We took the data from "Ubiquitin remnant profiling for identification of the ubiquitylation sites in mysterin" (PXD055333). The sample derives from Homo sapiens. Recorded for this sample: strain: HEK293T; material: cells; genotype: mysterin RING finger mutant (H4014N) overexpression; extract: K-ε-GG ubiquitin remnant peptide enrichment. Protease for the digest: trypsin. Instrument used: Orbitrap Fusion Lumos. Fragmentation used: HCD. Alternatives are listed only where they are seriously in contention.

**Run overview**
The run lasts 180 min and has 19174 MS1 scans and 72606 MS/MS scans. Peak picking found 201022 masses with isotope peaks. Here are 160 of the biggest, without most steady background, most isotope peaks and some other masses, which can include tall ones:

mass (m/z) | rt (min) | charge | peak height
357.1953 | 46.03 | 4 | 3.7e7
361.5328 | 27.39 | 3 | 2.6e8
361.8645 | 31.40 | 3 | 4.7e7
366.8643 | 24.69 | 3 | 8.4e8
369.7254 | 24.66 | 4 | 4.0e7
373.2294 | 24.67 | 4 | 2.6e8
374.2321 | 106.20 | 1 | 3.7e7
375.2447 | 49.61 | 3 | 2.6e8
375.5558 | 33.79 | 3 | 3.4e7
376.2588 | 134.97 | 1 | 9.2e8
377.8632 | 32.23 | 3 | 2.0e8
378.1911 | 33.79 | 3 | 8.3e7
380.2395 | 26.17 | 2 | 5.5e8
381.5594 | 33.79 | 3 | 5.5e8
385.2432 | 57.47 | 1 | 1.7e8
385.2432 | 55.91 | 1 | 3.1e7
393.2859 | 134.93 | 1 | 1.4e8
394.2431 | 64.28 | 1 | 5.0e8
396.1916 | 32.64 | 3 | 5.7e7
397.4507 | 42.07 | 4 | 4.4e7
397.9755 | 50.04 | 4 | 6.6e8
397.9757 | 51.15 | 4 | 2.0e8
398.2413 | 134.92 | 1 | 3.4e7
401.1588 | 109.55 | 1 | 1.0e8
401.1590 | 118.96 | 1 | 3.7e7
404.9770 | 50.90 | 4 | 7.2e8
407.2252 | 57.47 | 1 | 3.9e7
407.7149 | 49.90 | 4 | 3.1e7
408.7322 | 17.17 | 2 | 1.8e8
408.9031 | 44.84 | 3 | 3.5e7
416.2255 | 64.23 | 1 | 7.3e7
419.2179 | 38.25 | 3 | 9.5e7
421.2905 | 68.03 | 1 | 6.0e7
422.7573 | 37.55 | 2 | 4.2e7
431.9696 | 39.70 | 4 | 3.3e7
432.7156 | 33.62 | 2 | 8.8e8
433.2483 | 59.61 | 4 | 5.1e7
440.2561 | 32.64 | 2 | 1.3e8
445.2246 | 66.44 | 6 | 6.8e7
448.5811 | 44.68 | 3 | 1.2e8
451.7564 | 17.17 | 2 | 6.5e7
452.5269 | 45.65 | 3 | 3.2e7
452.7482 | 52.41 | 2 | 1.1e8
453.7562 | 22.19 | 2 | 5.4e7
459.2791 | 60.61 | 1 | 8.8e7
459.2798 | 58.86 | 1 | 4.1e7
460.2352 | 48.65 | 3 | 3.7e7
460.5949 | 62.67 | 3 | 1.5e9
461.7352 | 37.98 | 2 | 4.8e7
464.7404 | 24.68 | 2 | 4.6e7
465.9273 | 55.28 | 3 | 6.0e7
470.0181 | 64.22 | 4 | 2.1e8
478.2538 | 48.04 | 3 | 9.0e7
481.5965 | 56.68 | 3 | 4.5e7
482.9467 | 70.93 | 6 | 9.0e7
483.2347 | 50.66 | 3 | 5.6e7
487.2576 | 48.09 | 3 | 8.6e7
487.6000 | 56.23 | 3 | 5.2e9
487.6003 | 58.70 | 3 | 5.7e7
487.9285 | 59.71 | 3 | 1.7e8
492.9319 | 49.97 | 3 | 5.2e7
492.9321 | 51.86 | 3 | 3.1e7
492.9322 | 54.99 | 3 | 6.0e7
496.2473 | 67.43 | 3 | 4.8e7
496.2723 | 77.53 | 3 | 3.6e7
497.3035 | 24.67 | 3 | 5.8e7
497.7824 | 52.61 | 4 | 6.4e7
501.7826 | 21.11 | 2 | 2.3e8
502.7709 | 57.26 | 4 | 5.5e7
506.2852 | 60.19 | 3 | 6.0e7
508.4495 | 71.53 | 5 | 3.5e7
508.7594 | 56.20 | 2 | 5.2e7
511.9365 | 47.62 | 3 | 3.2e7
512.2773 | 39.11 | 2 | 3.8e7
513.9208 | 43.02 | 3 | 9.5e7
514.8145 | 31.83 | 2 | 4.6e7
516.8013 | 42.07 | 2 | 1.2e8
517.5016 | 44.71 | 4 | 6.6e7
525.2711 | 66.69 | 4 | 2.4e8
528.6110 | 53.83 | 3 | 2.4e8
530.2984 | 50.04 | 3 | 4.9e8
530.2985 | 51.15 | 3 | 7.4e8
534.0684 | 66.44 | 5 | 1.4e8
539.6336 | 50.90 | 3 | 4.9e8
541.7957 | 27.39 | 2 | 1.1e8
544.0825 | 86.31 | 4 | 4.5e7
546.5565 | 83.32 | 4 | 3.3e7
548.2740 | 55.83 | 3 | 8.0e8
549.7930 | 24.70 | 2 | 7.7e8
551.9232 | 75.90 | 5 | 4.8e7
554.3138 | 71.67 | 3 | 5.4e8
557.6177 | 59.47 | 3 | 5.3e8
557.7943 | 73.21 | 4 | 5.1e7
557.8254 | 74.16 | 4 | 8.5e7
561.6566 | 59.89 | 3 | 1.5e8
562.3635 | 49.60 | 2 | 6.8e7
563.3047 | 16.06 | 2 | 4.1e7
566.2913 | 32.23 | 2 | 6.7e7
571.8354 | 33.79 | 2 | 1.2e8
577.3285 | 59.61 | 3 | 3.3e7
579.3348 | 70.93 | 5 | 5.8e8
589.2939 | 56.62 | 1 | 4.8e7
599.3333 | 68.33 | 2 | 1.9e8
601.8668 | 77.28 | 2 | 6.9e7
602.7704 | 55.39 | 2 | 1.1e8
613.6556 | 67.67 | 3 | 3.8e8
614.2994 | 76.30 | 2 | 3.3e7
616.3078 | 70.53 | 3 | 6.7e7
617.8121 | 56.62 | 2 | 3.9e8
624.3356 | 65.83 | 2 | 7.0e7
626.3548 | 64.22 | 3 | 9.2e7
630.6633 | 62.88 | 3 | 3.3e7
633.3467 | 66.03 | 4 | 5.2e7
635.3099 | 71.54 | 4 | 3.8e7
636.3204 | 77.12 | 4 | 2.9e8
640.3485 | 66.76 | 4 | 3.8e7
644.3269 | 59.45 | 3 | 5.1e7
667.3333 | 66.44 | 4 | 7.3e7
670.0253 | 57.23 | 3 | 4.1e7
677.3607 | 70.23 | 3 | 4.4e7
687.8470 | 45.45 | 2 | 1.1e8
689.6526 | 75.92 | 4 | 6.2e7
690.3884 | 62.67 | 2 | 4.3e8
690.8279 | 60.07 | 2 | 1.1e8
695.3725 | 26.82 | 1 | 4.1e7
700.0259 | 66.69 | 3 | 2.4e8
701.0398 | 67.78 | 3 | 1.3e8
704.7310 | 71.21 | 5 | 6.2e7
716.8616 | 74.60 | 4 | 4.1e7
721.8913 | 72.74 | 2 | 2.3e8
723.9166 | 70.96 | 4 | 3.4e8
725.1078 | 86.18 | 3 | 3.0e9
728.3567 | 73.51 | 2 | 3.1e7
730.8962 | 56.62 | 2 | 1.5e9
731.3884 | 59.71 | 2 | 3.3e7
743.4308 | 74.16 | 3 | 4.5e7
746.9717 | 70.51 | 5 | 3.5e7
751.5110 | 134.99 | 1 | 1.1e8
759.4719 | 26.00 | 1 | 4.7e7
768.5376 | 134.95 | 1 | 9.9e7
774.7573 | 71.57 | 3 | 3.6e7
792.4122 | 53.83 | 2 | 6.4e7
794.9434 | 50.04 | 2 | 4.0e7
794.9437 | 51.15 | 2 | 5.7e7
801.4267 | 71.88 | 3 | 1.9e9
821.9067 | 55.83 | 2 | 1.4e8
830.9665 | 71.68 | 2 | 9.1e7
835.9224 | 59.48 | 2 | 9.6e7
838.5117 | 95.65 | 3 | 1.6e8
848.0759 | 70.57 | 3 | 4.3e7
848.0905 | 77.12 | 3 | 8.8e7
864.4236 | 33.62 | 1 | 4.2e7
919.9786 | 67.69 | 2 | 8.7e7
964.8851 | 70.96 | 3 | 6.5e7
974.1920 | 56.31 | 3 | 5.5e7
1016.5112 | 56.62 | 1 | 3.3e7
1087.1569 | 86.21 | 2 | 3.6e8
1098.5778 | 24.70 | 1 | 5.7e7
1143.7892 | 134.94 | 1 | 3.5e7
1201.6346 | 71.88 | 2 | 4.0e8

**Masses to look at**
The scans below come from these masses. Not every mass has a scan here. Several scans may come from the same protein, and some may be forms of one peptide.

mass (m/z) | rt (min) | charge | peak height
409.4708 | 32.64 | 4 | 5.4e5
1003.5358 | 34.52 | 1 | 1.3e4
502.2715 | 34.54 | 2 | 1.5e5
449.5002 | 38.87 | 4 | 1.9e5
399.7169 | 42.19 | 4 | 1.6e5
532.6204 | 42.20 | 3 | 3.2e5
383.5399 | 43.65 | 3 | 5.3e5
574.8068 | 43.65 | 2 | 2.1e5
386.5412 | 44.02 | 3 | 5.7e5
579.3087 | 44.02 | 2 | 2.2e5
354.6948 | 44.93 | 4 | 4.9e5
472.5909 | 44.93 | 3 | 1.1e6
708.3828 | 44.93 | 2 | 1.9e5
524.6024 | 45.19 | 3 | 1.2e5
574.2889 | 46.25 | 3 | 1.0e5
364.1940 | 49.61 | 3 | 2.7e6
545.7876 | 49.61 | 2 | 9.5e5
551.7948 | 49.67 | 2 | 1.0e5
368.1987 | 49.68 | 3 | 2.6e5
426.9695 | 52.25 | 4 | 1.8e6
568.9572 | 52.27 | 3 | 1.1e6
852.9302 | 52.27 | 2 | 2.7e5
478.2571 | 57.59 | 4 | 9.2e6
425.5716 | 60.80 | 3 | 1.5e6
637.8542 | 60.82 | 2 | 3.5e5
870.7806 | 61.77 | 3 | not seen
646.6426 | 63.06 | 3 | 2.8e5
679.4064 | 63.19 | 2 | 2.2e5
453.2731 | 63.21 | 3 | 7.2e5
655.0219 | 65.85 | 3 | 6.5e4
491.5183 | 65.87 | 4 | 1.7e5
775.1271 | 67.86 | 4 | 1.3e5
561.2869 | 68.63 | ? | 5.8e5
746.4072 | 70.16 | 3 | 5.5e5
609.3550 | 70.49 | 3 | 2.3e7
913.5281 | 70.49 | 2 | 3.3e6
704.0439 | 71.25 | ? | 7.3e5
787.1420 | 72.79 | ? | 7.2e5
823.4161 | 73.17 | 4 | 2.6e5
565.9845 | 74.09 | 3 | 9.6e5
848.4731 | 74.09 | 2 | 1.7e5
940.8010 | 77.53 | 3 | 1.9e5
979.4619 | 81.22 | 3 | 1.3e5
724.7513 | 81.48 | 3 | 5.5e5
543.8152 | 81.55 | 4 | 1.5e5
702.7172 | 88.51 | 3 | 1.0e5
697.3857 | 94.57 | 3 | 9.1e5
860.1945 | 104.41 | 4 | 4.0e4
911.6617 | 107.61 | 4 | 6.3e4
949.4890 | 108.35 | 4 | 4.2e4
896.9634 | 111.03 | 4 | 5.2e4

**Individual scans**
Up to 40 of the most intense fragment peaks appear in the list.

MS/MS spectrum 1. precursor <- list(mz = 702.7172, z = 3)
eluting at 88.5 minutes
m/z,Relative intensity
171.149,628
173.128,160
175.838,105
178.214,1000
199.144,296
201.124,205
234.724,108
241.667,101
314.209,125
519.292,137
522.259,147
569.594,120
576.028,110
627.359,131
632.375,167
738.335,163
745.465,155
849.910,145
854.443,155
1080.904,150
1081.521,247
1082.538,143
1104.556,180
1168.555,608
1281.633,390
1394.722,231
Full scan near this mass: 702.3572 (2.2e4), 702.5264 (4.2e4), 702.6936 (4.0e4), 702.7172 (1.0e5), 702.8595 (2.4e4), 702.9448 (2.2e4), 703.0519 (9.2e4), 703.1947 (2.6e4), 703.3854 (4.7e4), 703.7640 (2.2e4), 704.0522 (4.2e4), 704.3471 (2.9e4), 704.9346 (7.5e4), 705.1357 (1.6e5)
Likeliest peptide: VVSIIAELLSTK(gg)TDM(ox)VEK, 90%
Ion assignments: 171.149 (a2); 173.128 (internal SI-CO); 199.144 (b2); 201.124 (internal SI); 314.209 (internal SII); 522.259 (y4); 738.335 (y6); 854.443 (y14²⁺); 1081.521 (y8); 1104.556 (y9-CH4SO); 1168.555 (y9); 1281.633 (y10); 1394.722 (y11)

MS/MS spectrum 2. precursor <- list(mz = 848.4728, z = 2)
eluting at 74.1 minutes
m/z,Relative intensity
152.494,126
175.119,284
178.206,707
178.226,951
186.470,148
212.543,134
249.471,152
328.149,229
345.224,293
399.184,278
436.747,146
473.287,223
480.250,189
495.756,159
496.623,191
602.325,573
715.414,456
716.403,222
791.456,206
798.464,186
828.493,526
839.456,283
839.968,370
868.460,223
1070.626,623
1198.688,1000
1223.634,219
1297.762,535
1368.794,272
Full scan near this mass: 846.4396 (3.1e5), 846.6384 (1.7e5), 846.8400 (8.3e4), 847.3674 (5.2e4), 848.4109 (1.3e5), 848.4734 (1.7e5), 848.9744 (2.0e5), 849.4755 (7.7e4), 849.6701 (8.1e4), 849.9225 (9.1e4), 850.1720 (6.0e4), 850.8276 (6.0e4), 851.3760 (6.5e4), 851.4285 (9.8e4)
Likeliest peptide: TPEAVQK(gg)LLEQGLR, 99%
Ion assignments: 175.119 (y1); 328.149 (b3); 345.224 (y3); 399.184 (b4); 473.287 (y4); 480.250 (b5-H2O); 602.325 (y5); 715.414 (y6); 828.493 (y7); 839.456 (prec-H2O²⁺); 839.968 (prec-NH3²⁺); 868.460 (b7); 1070.626 (y8); 1198.688 (y9); 1297.762 (y10); 1368.794 (y11)

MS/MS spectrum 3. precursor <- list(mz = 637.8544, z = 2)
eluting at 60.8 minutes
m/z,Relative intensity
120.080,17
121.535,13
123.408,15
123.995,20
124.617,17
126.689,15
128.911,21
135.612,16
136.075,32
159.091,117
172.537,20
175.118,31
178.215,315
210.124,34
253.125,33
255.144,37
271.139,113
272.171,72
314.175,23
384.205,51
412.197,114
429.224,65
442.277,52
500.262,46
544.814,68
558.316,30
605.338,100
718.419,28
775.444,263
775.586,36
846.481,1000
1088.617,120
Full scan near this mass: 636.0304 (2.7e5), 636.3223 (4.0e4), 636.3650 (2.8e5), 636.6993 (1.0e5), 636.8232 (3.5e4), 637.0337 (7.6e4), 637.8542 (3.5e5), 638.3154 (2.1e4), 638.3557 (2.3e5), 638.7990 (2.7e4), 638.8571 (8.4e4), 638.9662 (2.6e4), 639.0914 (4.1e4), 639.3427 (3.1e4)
Likeliest peptide: WK(gg)AGLYGLPR, 99%
Ion assignments: 136.075 (immonium Y); 159.091 (immonium W); 175.118 (y1); 255.144 (y2-NH3); 272.171 (y2); 412.197 (b2-NH3); 429.224 (b2); 442.277 (y4); 500.262 (b3); 544.814 (y9²⁺); 605.338 (y5); 718.419 (y6); 775.444 (y7); 846.481 (y8); 1088.617 (y9)

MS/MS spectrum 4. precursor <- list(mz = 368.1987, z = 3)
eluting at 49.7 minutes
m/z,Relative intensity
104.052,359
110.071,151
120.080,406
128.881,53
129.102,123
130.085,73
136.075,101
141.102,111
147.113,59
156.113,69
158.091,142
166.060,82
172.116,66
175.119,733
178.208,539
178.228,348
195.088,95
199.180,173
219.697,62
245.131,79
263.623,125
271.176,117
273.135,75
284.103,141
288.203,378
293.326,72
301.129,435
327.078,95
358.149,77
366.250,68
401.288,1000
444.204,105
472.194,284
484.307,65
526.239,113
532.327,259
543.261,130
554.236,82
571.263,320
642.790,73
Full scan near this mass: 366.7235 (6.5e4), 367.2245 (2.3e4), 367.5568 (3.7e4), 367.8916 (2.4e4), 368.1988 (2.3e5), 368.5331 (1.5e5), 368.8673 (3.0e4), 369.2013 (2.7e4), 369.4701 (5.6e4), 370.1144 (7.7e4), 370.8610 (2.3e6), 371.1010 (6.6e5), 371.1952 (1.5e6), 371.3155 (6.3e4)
Likeliest peptide: YHGNVMLLR, 99%
Ion assignments: 104.052 (immonium M); 110.071 (immonium H); 136.075 (immonium Y); 158.091 (y1-NH3); 175.119 (y1); 195.088 (internal HG); 245.131 (internal ML); 271.176 (y2-NH3); 273.135 (a2); 288.203 (y2); 301.129 (b2); 358.149 (b3); 401.288 (y3); 472.194 (b4); 532.327 (y4); 554.236 (b5-NH3); 571.263 (b5)

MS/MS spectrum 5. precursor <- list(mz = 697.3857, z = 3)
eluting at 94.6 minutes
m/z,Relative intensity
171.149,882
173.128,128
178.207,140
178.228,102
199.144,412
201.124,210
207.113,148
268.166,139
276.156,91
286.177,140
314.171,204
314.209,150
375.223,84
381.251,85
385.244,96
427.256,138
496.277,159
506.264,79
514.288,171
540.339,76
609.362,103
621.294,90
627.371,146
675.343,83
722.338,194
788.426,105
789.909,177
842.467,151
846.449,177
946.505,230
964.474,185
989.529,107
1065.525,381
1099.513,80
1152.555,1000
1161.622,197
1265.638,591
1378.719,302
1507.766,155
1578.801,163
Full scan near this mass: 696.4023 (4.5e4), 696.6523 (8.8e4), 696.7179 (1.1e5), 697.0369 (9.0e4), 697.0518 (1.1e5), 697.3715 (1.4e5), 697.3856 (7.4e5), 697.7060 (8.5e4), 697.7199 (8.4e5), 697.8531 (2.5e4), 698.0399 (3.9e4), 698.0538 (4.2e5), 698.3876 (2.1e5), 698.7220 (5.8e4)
Against scan 1, this peptide measures about 15.99 Da lighter. Shared peaks include scan 1's b2. Moved by the same mass: scan 1's y4 to 506.264, y6 to 722.338, y8 to 1065.525, y9 to 1152.555, y10 to 1265.638.
Likeliest peptide: VVSIIAELLSTK(gg)TDMVEK, 99%
Ion assignments: 171.149 (a2); 173.128 (internal SI-CO); 199.144 (b2); 201.124 (internal SI); 268.166 (b3-H2O); 276.156 (y2); 286.177 (b3); 314.171 (internal IAE); 314.209 (internal SII); 375.223 (y3); 381.251 (b4-H2O); 385.244 (internal SIIA); 427.256 (internal IIAE); 506.264 (y4); 621.294 (y5); 722.338 (y6); 789.909 (y13²⁺); 846.449 (y14²⁺); 946.505 (y16²⁺); 964.474 (y7); 1065.525 (y8); 1152.555 (y9); 1265.638 (y10); 1378.719 (y11); 1507.766 (y12); 1578.801 (y13)

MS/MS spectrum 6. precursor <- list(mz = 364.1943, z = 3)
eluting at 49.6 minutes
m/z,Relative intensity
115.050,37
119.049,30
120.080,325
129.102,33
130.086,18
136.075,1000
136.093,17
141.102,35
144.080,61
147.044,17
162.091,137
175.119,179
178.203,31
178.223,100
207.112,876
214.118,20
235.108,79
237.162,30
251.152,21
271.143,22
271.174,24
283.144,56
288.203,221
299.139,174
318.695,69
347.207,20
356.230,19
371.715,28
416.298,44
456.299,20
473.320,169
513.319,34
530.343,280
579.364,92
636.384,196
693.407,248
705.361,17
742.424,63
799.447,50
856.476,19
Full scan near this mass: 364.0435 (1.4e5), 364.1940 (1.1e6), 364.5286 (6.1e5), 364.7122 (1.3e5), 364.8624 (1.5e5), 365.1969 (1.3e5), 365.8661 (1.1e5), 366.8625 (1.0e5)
Likeliest peptide: SFYYK(gg)LR, 99%
Ion assignments: 120.080 (immonium F); 136.075 (immonium Y); 136.093 (y2-NH3²⁺); 175.119 (y1); 207.112 (a2); 235.108 (b2); 271.174 (y2-NH3); 288.203 (y2); 347.207 (y4²⁺); 356.230 (internal K(gg)L); 513.319 (y3-NH3); 530.343 (y3); 693.407 (y4); 856.476 (y5)

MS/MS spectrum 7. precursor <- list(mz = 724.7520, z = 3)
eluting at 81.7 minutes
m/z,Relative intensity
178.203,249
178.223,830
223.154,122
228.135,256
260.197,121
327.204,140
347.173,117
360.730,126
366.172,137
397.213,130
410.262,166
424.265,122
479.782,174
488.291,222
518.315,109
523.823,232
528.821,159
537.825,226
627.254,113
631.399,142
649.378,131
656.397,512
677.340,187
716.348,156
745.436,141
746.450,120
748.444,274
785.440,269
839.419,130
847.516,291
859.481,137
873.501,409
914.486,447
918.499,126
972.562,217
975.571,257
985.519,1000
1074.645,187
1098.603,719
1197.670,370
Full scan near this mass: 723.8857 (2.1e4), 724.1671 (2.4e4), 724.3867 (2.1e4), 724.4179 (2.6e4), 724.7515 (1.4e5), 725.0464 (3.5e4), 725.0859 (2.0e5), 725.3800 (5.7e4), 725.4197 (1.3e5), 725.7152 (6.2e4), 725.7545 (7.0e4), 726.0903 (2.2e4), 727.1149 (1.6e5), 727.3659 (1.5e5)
Likeliest peptide: HIGK(gg)VVVQVLAEEPEAVLK, 99%
Ion assignments: 223.154 (a2); 228.135 (internal VQ); 260.197 (y2); 327.204 (internal VVQ); 424.265 (b7²⁺); 479.782 (b8-NH3²⁺); 488.291 (b8²⁺); 528.821 (b9-H2O²⁺); 537.825 (b9²⁺); 649.378 (b5); 656.397 (y6); 748.444 (b6); 785.440 (y7); 847.516 (b7); 914.486 (y8); 975.571 (b8); 985.519 (y9); 1074.645 (b9); 1098.603 (y10); 1197.670 (y11)

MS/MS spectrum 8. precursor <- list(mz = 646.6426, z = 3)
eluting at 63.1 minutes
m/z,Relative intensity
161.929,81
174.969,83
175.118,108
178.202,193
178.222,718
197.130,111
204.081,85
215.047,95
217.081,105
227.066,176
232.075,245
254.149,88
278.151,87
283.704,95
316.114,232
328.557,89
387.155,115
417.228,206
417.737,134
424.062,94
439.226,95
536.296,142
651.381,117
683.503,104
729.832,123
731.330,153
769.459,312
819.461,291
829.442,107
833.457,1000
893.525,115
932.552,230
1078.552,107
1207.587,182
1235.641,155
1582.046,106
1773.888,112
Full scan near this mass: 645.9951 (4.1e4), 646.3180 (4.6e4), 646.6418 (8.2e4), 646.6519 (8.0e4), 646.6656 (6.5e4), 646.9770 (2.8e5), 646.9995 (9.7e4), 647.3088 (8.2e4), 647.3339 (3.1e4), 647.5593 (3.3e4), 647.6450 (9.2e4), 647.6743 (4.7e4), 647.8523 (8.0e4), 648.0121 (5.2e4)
Likeliest peptide: AC(cam)LDTAVENMPSLK(gg)M(ox)K, 85%; or AC(cam)LDTAVENMPSLKM(ox)K(gg), 5%
Localization is not certain.
Ion assignments for the leading candidate: 204.081 (a2); 232.075 (b2); 417.228 (y6²⁺); 536.296 (y3); 731.330 (b7); 769.459 (y6-CH4SO); 833.457 (y6); 1078.552 (y8); 1207.587 (y9)

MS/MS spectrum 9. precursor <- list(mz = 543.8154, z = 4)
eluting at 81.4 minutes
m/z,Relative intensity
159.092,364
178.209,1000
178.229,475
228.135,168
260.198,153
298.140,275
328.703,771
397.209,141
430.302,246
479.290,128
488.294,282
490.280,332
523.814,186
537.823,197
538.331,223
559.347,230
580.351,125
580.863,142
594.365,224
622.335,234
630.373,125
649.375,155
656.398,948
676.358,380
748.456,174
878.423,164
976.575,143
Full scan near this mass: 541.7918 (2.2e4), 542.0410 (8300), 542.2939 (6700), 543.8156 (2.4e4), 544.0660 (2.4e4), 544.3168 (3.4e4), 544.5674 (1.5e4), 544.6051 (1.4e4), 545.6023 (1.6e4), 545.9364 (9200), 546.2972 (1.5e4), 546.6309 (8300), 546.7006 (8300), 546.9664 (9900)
Same neutral mass as scan 7, at another charge and at about the same time. Shared peaks include scan 7's b5, b6, b8²⁺, b9²⁺, y2 and y6.
Likeliest peptide: HIGK(gg)VVVQVLAEEPEAVLK, 99%
Ion assignments: 228.135 (internal VQ); 260.198 (y2); 298.140 (internal PEA); 328.703 (y6²⁺); 397.209 (internal PEAV); 430.302 (y4); 479.290 (b8-H2O²⁺); 488.294 (b8²⁺); 537.823 (b9²⁺); 559.347 (y5); 594.365 (b10²⁺); 649.375 (b5); 656.398 (y6); 748.456 (b6)

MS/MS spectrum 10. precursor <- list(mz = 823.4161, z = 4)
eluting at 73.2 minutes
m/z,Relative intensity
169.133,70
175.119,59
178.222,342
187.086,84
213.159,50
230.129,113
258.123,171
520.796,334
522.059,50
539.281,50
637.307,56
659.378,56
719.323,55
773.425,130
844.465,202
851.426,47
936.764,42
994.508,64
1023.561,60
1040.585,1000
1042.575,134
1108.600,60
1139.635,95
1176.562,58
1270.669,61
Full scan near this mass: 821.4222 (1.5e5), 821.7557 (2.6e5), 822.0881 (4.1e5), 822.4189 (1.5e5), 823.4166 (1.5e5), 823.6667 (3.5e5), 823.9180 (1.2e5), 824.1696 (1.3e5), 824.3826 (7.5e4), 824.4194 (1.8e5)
Likeliest peptide: AWEGNYLASKPDTPQTSGTFVPVANELK(gg)R, 90%
Ion assignments: 175.119 (y1); 230.129 (a2); 258.123 (b2); 520.796 (y8²⁺); 659.378 (y4); 773.425 (y5); 844.465 (y6); 1023.561 (y8-NH3); 1040.585 (y8); 1139.635 (y9)

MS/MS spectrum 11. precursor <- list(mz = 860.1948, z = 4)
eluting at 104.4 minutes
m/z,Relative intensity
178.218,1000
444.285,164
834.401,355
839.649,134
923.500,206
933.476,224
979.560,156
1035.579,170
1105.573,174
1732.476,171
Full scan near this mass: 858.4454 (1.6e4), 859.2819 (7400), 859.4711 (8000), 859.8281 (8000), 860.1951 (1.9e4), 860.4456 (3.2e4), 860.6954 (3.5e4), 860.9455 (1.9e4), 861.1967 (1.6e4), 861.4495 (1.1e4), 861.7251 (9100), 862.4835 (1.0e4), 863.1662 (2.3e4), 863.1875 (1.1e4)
Likeliest peptide: LPEDPLLSGLLDSPALK(gg)AC(cam)LDTAVENM(ox)PSLK, 60%
Ion assignments: 444.285 (y4); 834.401 (y7); 933.476 (y8); 1035.579 (b10); 1105.573 (y10)

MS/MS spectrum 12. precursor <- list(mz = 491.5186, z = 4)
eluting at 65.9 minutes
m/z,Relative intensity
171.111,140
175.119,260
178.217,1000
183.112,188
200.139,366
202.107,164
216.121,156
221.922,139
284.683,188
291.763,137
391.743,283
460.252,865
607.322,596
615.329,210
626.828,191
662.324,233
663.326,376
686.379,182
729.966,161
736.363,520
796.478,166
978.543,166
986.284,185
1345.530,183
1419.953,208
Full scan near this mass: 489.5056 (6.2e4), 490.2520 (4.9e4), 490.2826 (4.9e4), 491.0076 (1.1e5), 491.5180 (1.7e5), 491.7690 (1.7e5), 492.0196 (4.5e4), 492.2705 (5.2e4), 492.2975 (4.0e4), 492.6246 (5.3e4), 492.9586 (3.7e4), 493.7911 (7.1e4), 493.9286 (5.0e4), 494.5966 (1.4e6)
Likeliest peptide: NLLHHILSGK(gg)EFGVER, 90%
Ion assignments: 175.119 (y1); 200.139 (a2); 460.252 (y4); 607.322 (y5); 615.329 (b5); 736.363 (y6)

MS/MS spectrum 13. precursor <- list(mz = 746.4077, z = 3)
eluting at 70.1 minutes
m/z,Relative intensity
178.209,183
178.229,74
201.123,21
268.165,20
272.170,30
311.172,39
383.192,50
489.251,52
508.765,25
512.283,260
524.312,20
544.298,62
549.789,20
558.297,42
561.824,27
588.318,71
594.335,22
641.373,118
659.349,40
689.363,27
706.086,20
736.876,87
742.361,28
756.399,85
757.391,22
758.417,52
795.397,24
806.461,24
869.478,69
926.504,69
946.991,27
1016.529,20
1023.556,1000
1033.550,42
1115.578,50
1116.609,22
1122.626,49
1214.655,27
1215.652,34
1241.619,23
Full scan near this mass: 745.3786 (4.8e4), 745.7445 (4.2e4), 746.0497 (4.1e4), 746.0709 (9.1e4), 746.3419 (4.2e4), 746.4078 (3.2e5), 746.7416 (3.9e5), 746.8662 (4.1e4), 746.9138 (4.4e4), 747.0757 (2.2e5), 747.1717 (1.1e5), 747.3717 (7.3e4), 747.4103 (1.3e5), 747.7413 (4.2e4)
Likeliest peptide: VTQQGLK(gg)M(ox)VVPGLDGAQIPR, 90%
Ion assignments: 201.123 (b2); 268.165 (internal PGL); 272.170 (y2); 311.172 (b3-H2O); 383.192 (internal PGLD); 489.251 (internal K(gg)M(ox)V); 508.765 (b8²⁺); 512.283 (y10²⁺); 549.789 (b9-NH3²⁺); 558.297 (b9²⁺); 588.318 (internal K(gg)M(ox)VV); 641.373 (y6); 756.399 (y7); 869.478 (b7); 926.504 (y9); 1023.556 (y10); 1115.578 (b9); 1122.626 (y11); 1214.655 (b10); 1215.652 (b10 13C)

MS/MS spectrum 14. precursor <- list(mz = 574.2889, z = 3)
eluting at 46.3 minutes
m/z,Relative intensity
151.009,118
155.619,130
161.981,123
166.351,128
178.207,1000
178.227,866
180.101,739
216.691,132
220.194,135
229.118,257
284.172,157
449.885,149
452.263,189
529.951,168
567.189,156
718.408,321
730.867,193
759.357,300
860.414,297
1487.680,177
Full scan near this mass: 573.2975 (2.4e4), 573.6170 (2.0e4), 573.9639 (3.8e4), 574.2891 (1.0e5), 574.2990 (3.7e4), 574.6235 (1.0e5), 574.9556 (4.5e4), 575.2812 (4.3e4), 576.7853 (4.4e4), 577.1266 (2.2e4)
Likeliest peptide: LM(ox)SAISK(gg)TFC(cam)PAHK, 90%
Ion assignments: 284.172 (y2); 452.263 (y4); 730.867 (y12²⁺); 759.357 (y6); 860.414 (y7)

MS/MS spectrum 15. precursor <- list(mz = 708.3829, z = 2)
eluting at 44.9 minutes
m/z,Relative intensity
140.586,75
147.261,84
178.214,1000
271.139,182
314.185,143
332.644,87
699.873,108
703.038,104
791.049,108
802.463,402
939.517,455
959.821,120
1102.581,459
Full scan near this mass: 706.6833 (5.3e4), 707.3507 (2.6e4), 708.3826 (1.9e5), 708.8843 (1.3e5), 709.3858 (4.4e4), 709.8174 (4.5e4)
Likeliest peptide: AK(gg)YHGNVMLLR, 90%
Ion assignments: 271.139 (internal GNV); 314.185 (b2); 699.873 (prec-NH3²⁺); 802.463 (y7); 939.517 (y8); 1102.581 (y9)

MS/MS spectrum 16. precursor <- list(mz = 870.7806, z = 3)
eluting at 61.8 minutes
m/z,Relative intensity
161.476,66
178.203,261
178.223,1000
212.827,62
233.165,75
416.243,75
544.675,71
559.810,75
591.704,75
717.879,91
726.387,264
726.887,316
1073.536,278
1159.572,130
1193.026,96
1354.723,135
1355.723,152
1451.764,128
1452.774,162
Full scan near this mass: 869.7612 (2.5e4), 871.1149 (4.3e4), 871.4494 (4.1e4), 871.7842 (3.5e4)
Likeliest peptide: FLQK(gg)SPEQSPPAINANTLQQER, 60%
Ion assignments: 233.165 (a2); 717.879 (y13-NH3²⁺); 726.387 (y13²⁺); 726.887 (y13²⁺ 13C); 1073.536 (y9); 1159.572 (b9); 1354.723 (y12); 1355.723 (y12 13C); 1451.764 (y13); 1452.774 (y13 13C)

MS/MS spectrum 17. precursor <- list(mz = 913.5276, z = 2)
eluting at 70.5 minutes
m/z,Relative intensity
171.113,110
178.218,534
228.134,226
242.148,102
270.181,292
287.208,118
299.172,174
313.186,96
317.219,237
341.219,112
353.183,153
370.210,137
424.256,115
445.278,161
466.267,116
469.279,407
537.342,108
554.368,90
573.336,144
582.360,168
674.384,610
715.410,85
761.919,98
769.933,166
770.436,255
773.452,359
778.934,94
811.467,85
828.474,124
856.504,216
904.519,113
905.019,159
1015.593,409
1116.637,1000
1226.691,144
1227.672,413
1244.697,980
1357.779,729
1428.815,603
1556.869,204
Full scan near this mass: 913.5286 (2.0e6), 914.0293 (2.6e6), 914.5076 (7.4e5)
Likeliest peptide: GLVQALQTK(gg)VTQQGLK, 99%
Ion assignments: 171.113 (b2); 228.134 (internal VQ); 242.148 (internal LQ); 270.181 (b3); 299.172 (internal VQA); 313.186 (internal QAL); 317.219 (y3); 341.219 (internal LVQ); 445.278 (y4); 469.279 (b5); 554.368 (a6); 573.336 (y5); 582.360 (b6); 674.384 (y6); 769.933 (y13-H2O²⁺); 770.436 (y13-H2O²⁺ 13C); 773.452 (y7); 778.934 (y13²⁺); 811.467 (b8); 828.474 (y14²⁺); 904.519 (prec-H2O²⁺); 905.019 (prec-NH3²⁺); 1015.593 (y8); 1116.637 (y9); 1226.691 (y10-H2O); 1227.672 (y10-NH3); 1244.697 (y10); 1357.779 (y11); 1428.815 (y12); 1556.869 (y13)

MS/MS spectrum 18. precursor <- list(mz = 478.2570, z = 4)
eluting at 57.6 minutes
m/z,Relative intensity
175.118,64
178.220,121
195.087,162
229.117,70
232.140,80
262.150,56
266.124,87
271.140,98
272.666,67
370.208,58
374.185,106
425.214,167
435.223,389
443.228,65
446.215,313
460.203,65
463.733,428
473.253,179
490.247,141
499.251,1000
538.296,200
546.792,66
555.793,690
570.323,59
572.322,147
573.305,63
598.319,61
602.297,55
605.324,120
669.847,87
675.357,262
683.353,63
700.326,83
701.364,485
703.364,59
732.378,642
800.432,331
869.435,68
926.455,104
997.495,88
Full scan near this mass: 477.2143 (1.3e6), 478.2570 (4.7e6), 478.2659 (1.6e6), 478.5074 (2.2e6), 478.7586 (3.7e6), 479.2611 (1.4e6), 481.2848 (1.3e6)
Likeliest peptide: MK(gg)VVEVLAGHGHLYSR, 99%
Ion assignments: 175.118 (y1); 195.087 (internal GH); 229.117 (internal VE); 262.150 (y2); 266.124 (internal AGH); 374.185 (b2); 425.214 (y3); 435.223 (y7²⁺); 463.733 (y8²⁺); 473.253 (b3); 490.247 (y9-H2O²⁺); 499.251 (y9²⁺); 538.296 (y4); 546.792 (y10-H2O²⁺); 555.793 (y10²⁺); 570.323 (internal K(gg)VVE); 572.322 (b4); 605.324 (y11²⁺); 669.847 (y12²⁺); 675.357 (y5); 683.353 (b5-H2O); 701.364 (b5); 732.378 (y6); 800.432 (b6); 869.435 (y7); 926.455 (y8); 997.495 (y9)

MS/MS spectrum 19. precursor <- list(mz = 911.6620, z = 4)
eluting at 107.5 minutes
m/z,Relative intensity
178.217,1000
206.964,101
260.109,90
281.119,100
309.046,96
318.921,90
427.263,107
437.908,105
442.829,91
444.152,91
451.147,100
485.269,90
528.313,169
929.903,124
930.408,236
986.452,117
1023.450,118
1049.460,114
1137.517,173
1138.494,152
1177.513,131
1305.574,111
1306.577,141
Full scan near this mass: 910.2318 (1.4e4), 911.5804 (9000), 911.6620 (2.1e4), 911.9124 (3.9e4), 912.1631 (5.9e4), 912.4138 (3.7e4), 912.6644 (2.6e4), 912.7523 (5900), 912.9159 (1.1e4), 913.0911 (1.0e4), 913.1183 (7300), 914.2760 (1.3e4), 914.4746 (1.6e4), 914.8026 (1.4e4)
Likeliest peptide: AK(gg)LTPGC(cam)EAEAETEAIC(cam)FFVQQFTDMEHNR, 60%
Ion assignments: 427.263 (b3); 528.313 (b4); 929.903 (y14²⁺); 930.408 (y14²⁺ 13C); 986.452 (y15²⁺); 1049.460 (y8); 1177.513 (y9); 1305.574 (y10); 1306.577 (y10 13C)

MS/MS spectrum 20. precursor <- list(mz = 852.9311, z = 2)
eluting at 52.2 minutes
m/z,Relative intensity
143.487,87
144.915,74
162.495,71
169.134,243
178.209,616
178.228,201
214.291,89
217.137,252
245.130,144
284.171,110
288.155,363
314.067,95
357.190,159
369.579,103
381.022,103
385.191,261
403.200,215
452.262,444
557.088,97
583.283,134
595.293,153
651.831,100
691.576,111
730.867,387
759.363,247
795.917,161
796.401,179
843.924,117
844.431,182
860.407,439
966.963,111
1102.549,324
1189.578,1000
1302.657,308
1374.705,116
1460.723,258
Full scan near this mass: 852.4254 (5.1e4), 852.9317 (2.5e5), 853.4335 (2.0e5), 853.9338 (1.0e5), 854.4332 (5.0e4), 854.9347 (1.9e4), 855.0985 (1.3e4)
Relative to scan 14, the neutral mass is about 16.00 Da lighter. Shared peaks include scan 14's y2, y4, y6, y7 and y12²⁺.
Likeliest peptide: LMSAISK(gg)TFC(cam)PAHK, 99%
Ion assignments: 217.137 (a2); 245.130 (b2); 284.171 (y2); 385.191 (b4-H2O); 403.200 (b4); 452.262 (y4); 595.293 (y9²⁺); 651.831 (y10²⁺); 730.867 (y12²⁺); 759.363 (y6); 796.401 (y13²⁺); 843.924 (prec-H2O²⁺); 844.431 (prec-NH3²⁺); 860.407 (y7); 1102.549 (y8); 1189.578 (y9); 1302.657 (y10); 1460.723 (y12)

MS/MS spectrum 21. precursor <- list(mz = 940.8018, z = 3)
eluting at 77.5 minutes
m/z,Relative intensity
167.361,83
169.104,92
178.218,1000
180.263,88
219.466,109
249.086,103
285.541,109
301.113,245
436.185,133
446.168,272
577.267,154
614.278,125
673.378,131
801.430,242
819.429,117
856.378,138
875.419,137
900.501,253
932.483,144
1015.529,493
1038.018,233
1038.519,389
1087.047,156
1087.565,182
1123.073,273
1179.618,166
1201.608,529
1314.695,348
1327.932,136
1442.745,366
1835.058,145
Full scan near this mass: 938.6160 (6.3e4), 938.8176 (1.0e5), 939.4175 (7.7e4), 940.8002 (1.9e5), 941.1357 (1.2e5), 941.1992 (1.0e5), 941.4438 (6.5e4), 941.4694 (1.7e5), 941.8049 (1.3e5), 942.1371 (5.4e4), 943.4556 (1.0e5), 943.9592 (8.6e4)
Likeliest peptide: EGNYLAVGTSSAEVQLWDVQQQK(gg)R, 90%
Ion assignments: 301.113 (b3); 446.168 (b4-H2O); 577.267 (b5); 673.378 (y4); 801.430 (y5); 900.501 (y6); 1015.529 (y7); 1087.047 (y18²⁺); 1201.608 (y8); 1314.695 (y9); 1442.745 (y10)

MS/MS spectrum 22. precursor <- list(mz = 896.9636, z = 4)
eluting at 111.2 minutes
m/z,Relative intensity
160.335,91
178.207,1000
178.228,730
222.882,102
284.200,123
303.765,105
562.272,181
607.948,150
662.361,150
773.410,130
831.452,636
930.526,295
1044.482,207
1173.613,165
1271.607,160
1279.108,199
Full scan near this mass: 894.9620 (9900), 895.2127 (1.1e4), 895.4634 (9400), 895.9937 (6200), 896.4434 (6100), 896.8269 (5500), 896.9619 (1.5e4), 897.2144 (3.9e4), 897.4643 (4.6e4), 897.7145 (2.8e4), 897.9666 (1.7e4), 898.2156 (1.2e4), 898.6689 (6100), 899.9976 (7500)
Likeliest peptide: GILADEDSSRPVWLK(gg)AINC(cam)ATSGVVGLVNC(cam)LR, 60%
Ion assignments: 284.200 (b3); 562.272 (y4); 831.452 (y7); 930.526 (y8); 1044.482 (b10)

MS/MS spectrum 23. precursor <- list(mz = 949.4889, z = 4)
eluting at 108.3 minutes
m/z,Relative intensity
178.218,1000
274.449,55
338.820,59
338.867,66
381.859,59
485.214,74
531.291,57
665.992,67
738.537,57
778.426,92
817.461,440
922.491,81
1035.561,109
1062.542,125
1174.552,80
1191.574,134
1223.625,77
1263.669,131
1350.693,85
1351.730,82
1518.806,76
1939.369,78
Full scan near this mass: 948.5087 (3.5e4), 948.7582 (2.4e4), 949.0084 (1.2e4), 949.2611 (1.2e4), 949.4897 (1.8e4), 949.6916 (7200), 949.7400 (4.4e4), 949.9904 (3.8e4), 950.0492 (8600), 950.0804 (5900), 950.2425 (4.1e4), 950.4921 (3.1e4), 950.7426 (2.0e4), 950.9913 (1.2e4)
Likeliest peptide: LPEDPLLSGLLDSPALK(gg)AC(cam)LDTAVENMPSLK(gg)MK, 40%
Ion assignments: 778.426 (b7); 817.461 (y6); 922.491 (b9); 1035.561 (b10); 1062.542 (y8); 1174.552 (y9-NH3); 1191.574 (y9); 1263.669 (b12); 1350.693 (b13); 1518.806 (b15)

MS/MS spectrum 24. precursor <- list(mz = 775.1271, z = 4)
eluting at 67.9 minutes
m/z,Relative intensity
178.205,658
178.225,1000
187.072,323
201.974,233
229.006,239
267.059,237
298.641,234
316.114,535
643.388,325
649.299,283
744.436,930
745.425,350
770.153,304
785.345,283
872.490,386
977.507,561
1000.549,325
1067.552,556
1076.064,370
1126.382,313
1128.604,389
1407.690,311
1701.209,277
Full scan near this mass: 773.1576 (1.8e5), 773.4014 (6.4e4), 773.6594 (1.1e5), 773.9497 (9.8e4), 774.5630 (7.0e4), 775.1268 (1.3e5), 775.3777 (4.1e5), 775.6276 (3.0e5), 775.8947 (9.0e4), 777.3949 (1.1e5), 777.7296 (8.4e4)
Likeliest peptide: ADEASELAC(cam)PTPK(gg)EDGLAQQQTQLNLR, 90%
Ion assignments: 187.072 (b2); 316.114 (b3); 643.388 (y5); 744.436 (y6); 872.490 (y7); 1000.549 (y8); 1067.552 (y18-NH3²⁺); 1076.064 (y18²⁺); 1128.604 (y9)

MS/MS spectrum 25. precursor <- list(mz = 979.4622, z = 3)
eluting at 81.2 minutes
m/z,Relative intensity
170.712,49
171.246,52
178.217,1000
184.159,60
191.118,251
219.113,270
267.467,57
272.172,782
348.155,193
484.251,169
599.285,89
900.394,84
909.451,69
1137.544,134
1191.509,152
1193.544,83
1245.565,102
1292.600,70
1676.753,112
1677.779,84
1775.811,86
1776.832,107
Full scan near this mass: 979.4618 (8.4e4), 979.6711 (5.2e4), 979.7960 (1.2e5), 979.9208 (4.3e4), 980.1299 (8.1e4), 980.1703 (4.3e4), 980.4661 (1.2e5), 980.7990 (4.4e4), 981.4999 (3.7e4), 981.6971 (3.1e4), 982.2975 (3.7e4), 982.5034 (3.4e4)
Likeliest peptide: AFEVSEN(deam)GNLVVSGK(gg)VYQWDDPDPR, 70%; or AFEVSENGN(deam)LVVSGK(gg)VYQWDDPDPR, 15%
Ion assignments for the leading candidate: 191.118 (a2); 219.113 (b2); 272.172 (y2); 348.155 (b3); 484.251 (y4); 599.285 (y5); 900.394 (y7); 1137.544 (y19²⁺); 1191.509 (y9); 1193.544 (y20-NH3²⁺); 1245.565 (y21²⁺); 1676.753 (y13); 1775.811 (y14)

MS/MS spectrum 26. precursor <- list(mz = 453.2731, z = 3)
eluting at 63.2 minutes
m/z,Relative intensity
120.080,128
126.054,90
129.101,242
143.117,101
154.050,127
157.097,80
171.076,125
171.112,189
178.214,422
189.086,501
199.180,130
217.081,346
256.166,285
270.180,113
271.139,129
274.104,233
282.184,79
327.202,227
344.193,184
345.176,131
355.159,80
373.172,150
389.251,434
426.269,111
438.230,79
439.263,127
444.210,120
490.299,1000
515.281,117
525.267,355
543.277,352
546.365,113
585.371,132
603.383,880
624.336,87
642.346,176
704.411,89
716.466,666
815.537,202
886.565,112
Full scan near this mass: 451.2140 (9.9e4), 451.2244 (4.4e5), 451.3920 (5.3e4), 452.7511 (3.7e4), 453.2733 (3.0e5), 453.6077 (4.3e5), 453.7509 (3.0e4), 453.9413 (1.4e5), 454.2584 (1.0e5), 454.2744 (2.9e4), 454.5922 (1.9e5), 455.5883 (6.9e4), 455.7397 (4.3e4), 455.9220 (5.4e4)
Likeliest peptide: SEGVVAVLLTK(gg)K, 98%
Ion assignments: 129.101 (y1-H2O); 143.117 (internal VA-CO); 157.097 (internal GV); 171.112 (internal VA); 189.086 (a2); 217.081 (b2); 256.166 (internal GVV); 270.180 (internal VVA); 274.104 (b3); 327.202 (internal GVVA); 344.193 (internal TK(gg)); 345.176 (a4); 355.159 (b4-H2O); 373.172 (b4); 389.251 (y2); 490.299 (y3); 515.281 (a6); 525.267 (b6-H2O); 543.277 (b6); 585.371 (y4-H2O); 603.383 (y4); 624.336 (b7-H2O); 642.346 (b7); 716.466 (y5); 815.537 (y6); 886.565 (y7)

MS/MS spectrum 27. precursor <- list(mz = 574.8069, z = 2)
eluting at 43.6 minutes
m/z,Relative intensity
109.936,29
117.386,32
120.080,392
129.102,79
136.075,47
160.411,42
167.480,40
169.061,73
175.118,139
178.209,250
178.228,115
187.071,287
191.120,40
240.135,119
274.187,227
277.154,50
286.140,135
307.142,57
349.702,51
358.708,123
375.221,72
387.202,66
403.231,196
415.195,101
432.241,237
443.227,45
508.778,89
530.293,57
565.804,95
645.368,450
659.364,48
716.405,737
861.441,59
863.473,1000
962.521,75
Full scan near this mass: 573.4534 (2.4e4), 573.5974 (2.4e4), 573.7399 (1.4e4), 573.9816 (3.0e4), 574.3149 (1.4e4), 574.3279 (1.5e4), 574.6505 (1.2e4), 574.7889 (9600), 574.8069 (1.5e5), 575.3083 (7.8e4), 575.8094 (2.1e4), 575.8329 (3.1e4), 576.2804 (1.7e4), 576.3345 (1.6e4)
Likeliest peptide: EGVFAK(gg)EVR, 99%
Ion assignments: 120.080 (immonium F); 169.061 (b2-H2O); 175.118 (y1); 187.071 (b2); 274.187 (y2); 286.140 (b3); 349.702 (y5-H2O²⁺); 358.708 (y5²⁺); 403.231 (y3); 415.195 (b4-H2O); 432.241 (y6²⁺); 443.227 (internal AK(gg)E); 565.804 (prec-H2O²⁺); 645.368 (y4); 716.405 (y5); 863.473 (y6)

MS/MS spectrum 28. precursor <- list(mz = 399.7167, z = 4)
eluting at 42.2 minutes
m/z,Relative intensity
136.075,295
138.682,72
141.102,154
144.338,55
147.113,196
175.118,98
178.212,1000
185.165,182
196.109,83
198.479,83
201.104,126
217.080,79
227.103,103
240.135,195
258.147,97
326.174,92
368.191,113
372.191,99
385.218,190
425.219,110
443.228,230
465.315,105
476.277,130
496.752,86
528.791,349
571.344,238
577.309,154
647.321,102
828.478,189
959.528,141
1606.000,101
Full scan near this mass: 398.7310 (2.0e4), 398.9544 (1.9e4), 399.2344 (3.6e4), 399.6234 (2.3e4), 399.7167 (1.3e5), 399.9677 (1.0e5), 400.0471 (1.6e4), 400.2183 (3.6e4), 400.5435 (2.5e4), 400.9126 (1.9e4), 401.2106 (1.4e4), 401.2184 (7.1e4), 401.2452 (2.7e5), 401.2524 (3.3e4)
Likeliest peptide: K(gg)EAPPMEKPEVVK, 99%
Ion assignments: 147.113 (y1); 326.174 (internal PEV); 372.191 (b2); 385.218 (y10³⁺); 425.219 (b3-H2O); 443.228 (b3); 528.791 (y9²⁺); 571.344 (y5); 577.309 (y10²⁺); 828.478 (y7); 959.528 (y8)

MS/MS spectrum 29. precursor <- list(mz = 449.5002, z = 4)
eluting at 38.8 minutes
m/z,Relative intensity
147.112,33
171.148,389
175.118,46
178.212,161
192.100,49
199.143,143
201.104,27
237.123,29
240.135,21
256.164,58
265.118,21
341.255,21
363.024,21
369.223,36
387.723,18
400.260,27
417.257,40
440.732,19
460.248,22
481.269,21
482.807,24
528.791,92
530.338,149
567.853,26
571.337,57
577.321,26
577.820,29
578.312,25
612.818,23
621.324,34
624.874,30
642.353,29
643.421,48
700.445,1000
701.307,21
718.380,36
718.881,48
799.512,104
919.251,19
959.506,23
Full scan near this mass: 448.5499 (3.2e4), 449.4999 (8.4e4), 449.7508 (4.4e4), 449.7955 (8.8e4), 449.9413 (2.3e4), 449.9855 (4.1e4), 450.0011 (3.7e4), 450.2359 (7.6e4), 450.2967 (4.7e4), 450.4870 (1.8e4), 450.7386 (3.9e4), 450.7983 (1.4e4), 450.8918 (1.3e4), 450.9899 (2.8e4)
Against scan 28, this peptide measures about 199.13 Da heavier. The peaks in common include that scan's y1, y5, y8, y9²⁺ and y10²⁺. Moved by the same mass: that scan's b3 to 642.353 (b5 here).
Likeliest peptide: AK(gg)KEAPPMEKPEVVK, 50%; or AKK(gg)EAPPMEKPEVVK, 35%
Localization is not certain.
Ion assignments for the leading candidate: 147.112 (y1); 528.791 (y9²⁺); 571.337 (y5); 577.321 (y10²⁺); 577.820 (y10²⁺ 13C); 612.818 (b10²⁺); 642.353 (b5); 959.506 (y8)

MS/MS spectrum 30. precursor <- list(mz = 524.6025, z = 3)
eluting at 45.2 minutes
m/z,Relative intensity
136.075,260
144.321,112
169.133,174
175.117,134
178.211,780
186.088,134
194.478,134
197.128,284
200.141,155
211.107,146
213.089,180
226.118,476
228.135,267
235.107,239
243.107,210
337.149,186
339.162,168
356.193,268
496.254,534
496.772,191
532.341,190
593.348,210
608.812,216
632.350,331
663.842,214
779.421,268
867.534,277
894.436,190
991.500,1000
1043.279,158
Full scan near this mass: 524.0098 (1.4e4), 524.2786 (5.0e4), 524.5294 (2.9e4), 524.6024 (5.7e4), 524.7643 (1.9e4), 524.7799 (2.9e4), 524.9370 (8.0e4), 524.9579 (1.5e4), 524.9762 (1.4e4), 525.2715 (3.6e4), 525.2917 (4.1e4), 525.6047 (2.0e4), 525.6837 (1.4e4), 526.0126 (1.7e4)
Likeliest peptide: LNQPQPDFTK(gg)NR, 99%
Ion assignments: 175.117 (y1); 200.141 (a2); 211.107 (b2-NH3); 213.089 (internal PD); 226.118 (internal QP); 228.135 (b2); 339.162 (b3-NH3); 356.193 (b3); 496.254 (y7²⁺); 608.812 (y9²⁺); 632.350 (y4); 663.842 (y10-H2O²⁺); 779.421 (y5); 894.436 (y6); 991.500 (y7)

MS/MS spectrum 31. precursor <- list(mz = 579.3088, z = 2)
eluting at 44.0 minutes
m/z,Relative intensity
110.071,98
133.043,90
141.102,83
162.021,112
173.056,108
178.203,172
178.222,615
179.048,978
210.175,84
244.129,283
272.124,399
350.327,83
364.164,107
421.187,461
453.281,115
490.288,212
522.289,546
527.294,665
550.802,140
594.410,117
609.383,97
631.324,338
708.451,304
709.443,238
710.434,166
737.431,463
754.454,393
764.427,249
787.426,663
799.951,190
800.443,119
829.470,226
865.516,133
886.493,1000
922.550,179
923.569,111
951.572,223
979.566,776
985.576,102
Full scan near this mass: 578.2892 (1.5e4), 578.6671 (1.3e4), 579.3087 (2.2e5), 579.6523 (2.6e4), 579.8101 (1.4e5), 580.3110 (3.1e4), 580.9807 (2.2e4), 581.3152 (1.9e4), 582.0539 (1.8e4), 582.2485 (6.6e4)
Likeliest peptide: DGVVRPLK(gg)C(cam), 99%
Ion assignments: 133.043 (immonium C(cam)); 173.056 (b2); 179.048 (y1); 244.129 (a3); 272.124 (b3); 421.187 (y2); 453.281 (internal PLK(gg)); 490.288 (b8²⁺); 527.294 (b5); 609.383 (internal RPLK(gg)); 631.324 (y4); 737.431 (b7); 787.426 (y5); 886.493 (y6); 951.572 (a8); 979.566 (b8)

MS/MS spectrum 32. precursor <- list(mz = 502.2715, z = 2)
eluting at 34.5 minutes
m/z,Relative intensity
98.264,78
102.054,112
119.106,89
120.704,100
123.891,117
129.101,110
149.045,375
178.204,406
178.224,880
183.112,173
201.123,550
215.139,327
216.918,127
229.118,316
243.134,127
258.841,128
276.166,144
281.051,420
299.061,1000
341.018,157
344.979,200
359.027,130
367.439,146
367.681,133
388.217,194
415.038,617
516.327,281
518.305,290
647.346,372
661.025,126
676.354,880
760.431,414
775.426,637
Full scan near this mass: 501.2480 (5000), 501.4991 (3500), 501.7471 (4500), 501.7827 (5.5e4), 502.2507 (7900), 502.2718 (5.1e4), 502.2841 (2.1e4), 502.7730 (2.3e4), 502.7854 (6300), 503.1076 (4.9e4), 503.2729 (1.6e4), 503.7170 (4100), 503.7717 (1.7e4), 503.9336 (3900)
Likeliest peptide: EVVC(cam)VK(gg)R, 85%
Ion assignments: 102.054 (a1); 201.123 (a2); 229.118 (b2); 388.217 (y5²⁺); 516.327 (y3); 676.354 (y4); 775.426 (y5)

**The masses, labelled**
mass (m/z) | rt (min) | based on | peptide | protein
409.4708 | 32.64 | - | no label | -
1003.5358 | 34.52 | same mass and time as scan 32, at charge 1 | EVVC(cam)VK(gg)R | BMPR1A
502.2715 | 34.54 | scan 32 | EVVC(cam)VK(gg)R | BMPR1A
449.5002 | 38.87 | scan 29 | AK(gg)KEAPPMEKPEVVK (site uncertain) | RPS15
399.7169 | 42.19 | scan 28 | K(gg)EAPPMEKPEVVK | RPS15
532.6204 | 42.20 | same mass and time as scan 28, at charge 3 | K(gg)EAPPMEKPEVVK | RPS15
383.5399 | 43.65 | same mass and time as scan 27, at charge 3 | EGVFAK(gg)EVR | FASN
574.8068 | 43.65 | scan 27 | EGVFAK(gg)EVR | FASN
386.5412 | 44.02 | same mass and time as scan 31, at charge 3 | DGVVRPLK(gg)C(cam) | FASN
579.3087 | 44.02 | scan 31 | DGVVRPLK(gg)C(cam) | FASN
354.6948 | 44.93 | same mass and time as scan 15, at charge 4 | AK(gg)YHGNVMLLR | FASN
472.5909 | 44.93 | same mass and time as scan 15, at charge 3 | AK(gg)YHGNVMLLR | FASN
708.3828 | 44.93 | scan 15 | AK(gg)YHGNVMLLR | FASN
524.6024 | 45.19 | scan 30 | LNQPQPDFTK(gg)NR | MYO1D
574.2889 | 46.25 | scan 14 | LM(ox)SAISK(gg)TFC(cam)PAHK | FASN
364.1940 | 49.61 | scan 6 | SFYYK(gg)LR | FASN
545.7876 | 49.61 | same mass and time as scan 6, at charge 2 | SFYYK(gg)LR | FASN
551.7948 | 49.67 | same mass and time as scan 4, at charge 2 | YHGNVMLLR | FASN
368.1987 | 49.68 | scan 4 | YHGNVMLLR | FASN
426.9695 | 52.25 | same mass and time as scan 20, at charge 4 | LMSAISK(gg)TFC(cam)PAHK | FASN
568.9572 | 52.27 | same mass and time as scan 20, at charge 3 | LMSAISK(gg)TFC(cam)PAHK | FASN
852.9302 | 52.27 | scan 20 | LMSAISK(gg)TFC(cam)PAHK | FASN
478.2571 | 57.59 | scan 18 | MK(gg)VVEVLAGHGHLYSR | FASN
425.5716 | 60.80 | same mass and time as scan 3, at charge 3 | WK(gg)AGLYGLPR | FASN
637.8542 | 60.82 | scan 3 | WK(gg)AGLYGLPR | FASN
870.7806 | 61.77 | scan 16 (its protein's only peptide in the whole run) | FLQK(gg)SPEQSPPAINANTLQQER (uncertain) | GPR155, if the peptide is right (rests on one peptide)
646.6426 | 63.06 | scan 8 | AC(cam)LDTAVENMPSLK(gg)M(ox)K (site uncertain) | FASN
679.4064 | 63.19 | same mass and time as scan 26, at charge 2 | SEGVVAVLLTK(gg)K | FASN
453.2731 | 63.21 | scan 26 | SEGVVAVLLTK(gg)K | FASN
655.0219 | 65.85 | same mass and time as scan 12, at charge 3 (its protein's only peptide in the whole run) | NLLHHILSGK(gg)EFGVER | PHKA1 (or a close relative) (rests on one peptide)
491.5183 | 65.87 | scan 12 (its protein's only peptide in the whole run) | NLLHHILSGK(gg)EFGVER | PHKA1 (or a close relative) (rests on one peptide)
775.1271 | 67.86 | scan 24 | ADEASELAC(cam)PTPK(gg)EDGLAQQQTQLNLR | FASN
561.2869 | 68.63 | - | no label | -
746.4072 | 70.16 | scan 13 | VTQQGLK(gg)M(ox)VVPGLDGAQIPR | FASN
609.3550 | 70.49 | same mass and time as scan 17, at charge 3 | GLVQALQTK(gg)VTQQGLK | FASN
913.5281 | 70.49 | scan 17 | GLVQALQTK(gg)VTQQGLK | FASN
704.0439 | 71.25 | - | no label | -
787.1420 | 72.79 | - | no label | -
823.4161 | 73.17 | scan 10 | AWEGNYLASKPDTPQTSGTFVPVANELK(gg)R | MYO1D
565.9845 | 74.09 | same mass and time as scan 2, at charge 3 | TPEAVQK(gg)LLEQGLR | FASN
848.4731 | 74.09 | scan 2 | TPEAVQK(gg)LLEQGLR | FASN
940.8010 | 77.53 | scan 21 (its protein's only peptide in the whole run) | EGNYLAVGTSSAEVQLWDVQQQK(gg)R | CDC20 (rests on one peptide)
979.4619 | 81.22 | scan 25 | AFEVSEN(deam)GNLVVSGK(gg)VYQWDDPDPR (uncertain) | FASN
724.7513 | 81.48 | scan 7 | HIGK(gg)VVVQVLAEEPEAVLK | FASN
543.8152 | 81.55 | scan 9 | HIGK(gg)VVVQVLAEEPEAVLK | FASN
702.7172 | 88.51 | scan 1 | VVSIIAELLSTK(gg)TDM(ox)VEK | MYO1D
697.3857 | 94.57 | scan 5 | VVSIIAELLSTK(gg)TDMVEK | MYO1D
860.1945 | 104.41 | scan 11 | LPEDPLLSGLLDSPALK(gg)AC(cam)LDTAVENM(ox)PSLK (uncertain) | FASN, if the peptide is right
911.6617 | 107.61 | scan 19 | AK(gg)LTPGC(cam)EAEAETEAIC(cam)FFVQQFTDMEHNR (uncertain) | FASN, if the peptide is right
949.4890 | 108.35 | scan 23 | LPEDPLLSGLLDSPALK(gg)AC(cam)LDTAVENMPSLK(gg)MK (only a guess) | FASN, if the peptide is right
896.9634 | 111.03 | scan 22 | GILADEDSSRPVWLK(gg)AINC(cam)ATSGVVGLVNC(cam)LR (uncertain) | FASN, if the peptide is right

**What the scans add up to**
- Scans 1, 5, 10 and 30: 3 peptides of Unconventional myosin-Id (MYO1D, O94832). These scans cover residues 296-313, 822-850 and 985-996 of its 1006 residues.
- Scans 2, 3, 4, 6, 7, 8, 9, 13, 14, 15, 17, 18, 20, 24, 25, 26, 27 and 31: 16 peptides of Fatty acid synthase (FASN, P49327). These scans cover residues 40-49, 225-236, 430-443, 668-676, 943-967, 1143-1171, 1226-1255, 1820-1828, 1848-1866, 1872-1885, 2194-2220, 2422-2428 and 2437-2447 of its 2511 residues. Scans 11, 19, 22 and 23 may belong here too.
- Scans 28 and 29: 2 peptides of Small ribosomal subunit protein uS19 (RPS15, P62841). These scans cover residues 63-77 of its 145 residues.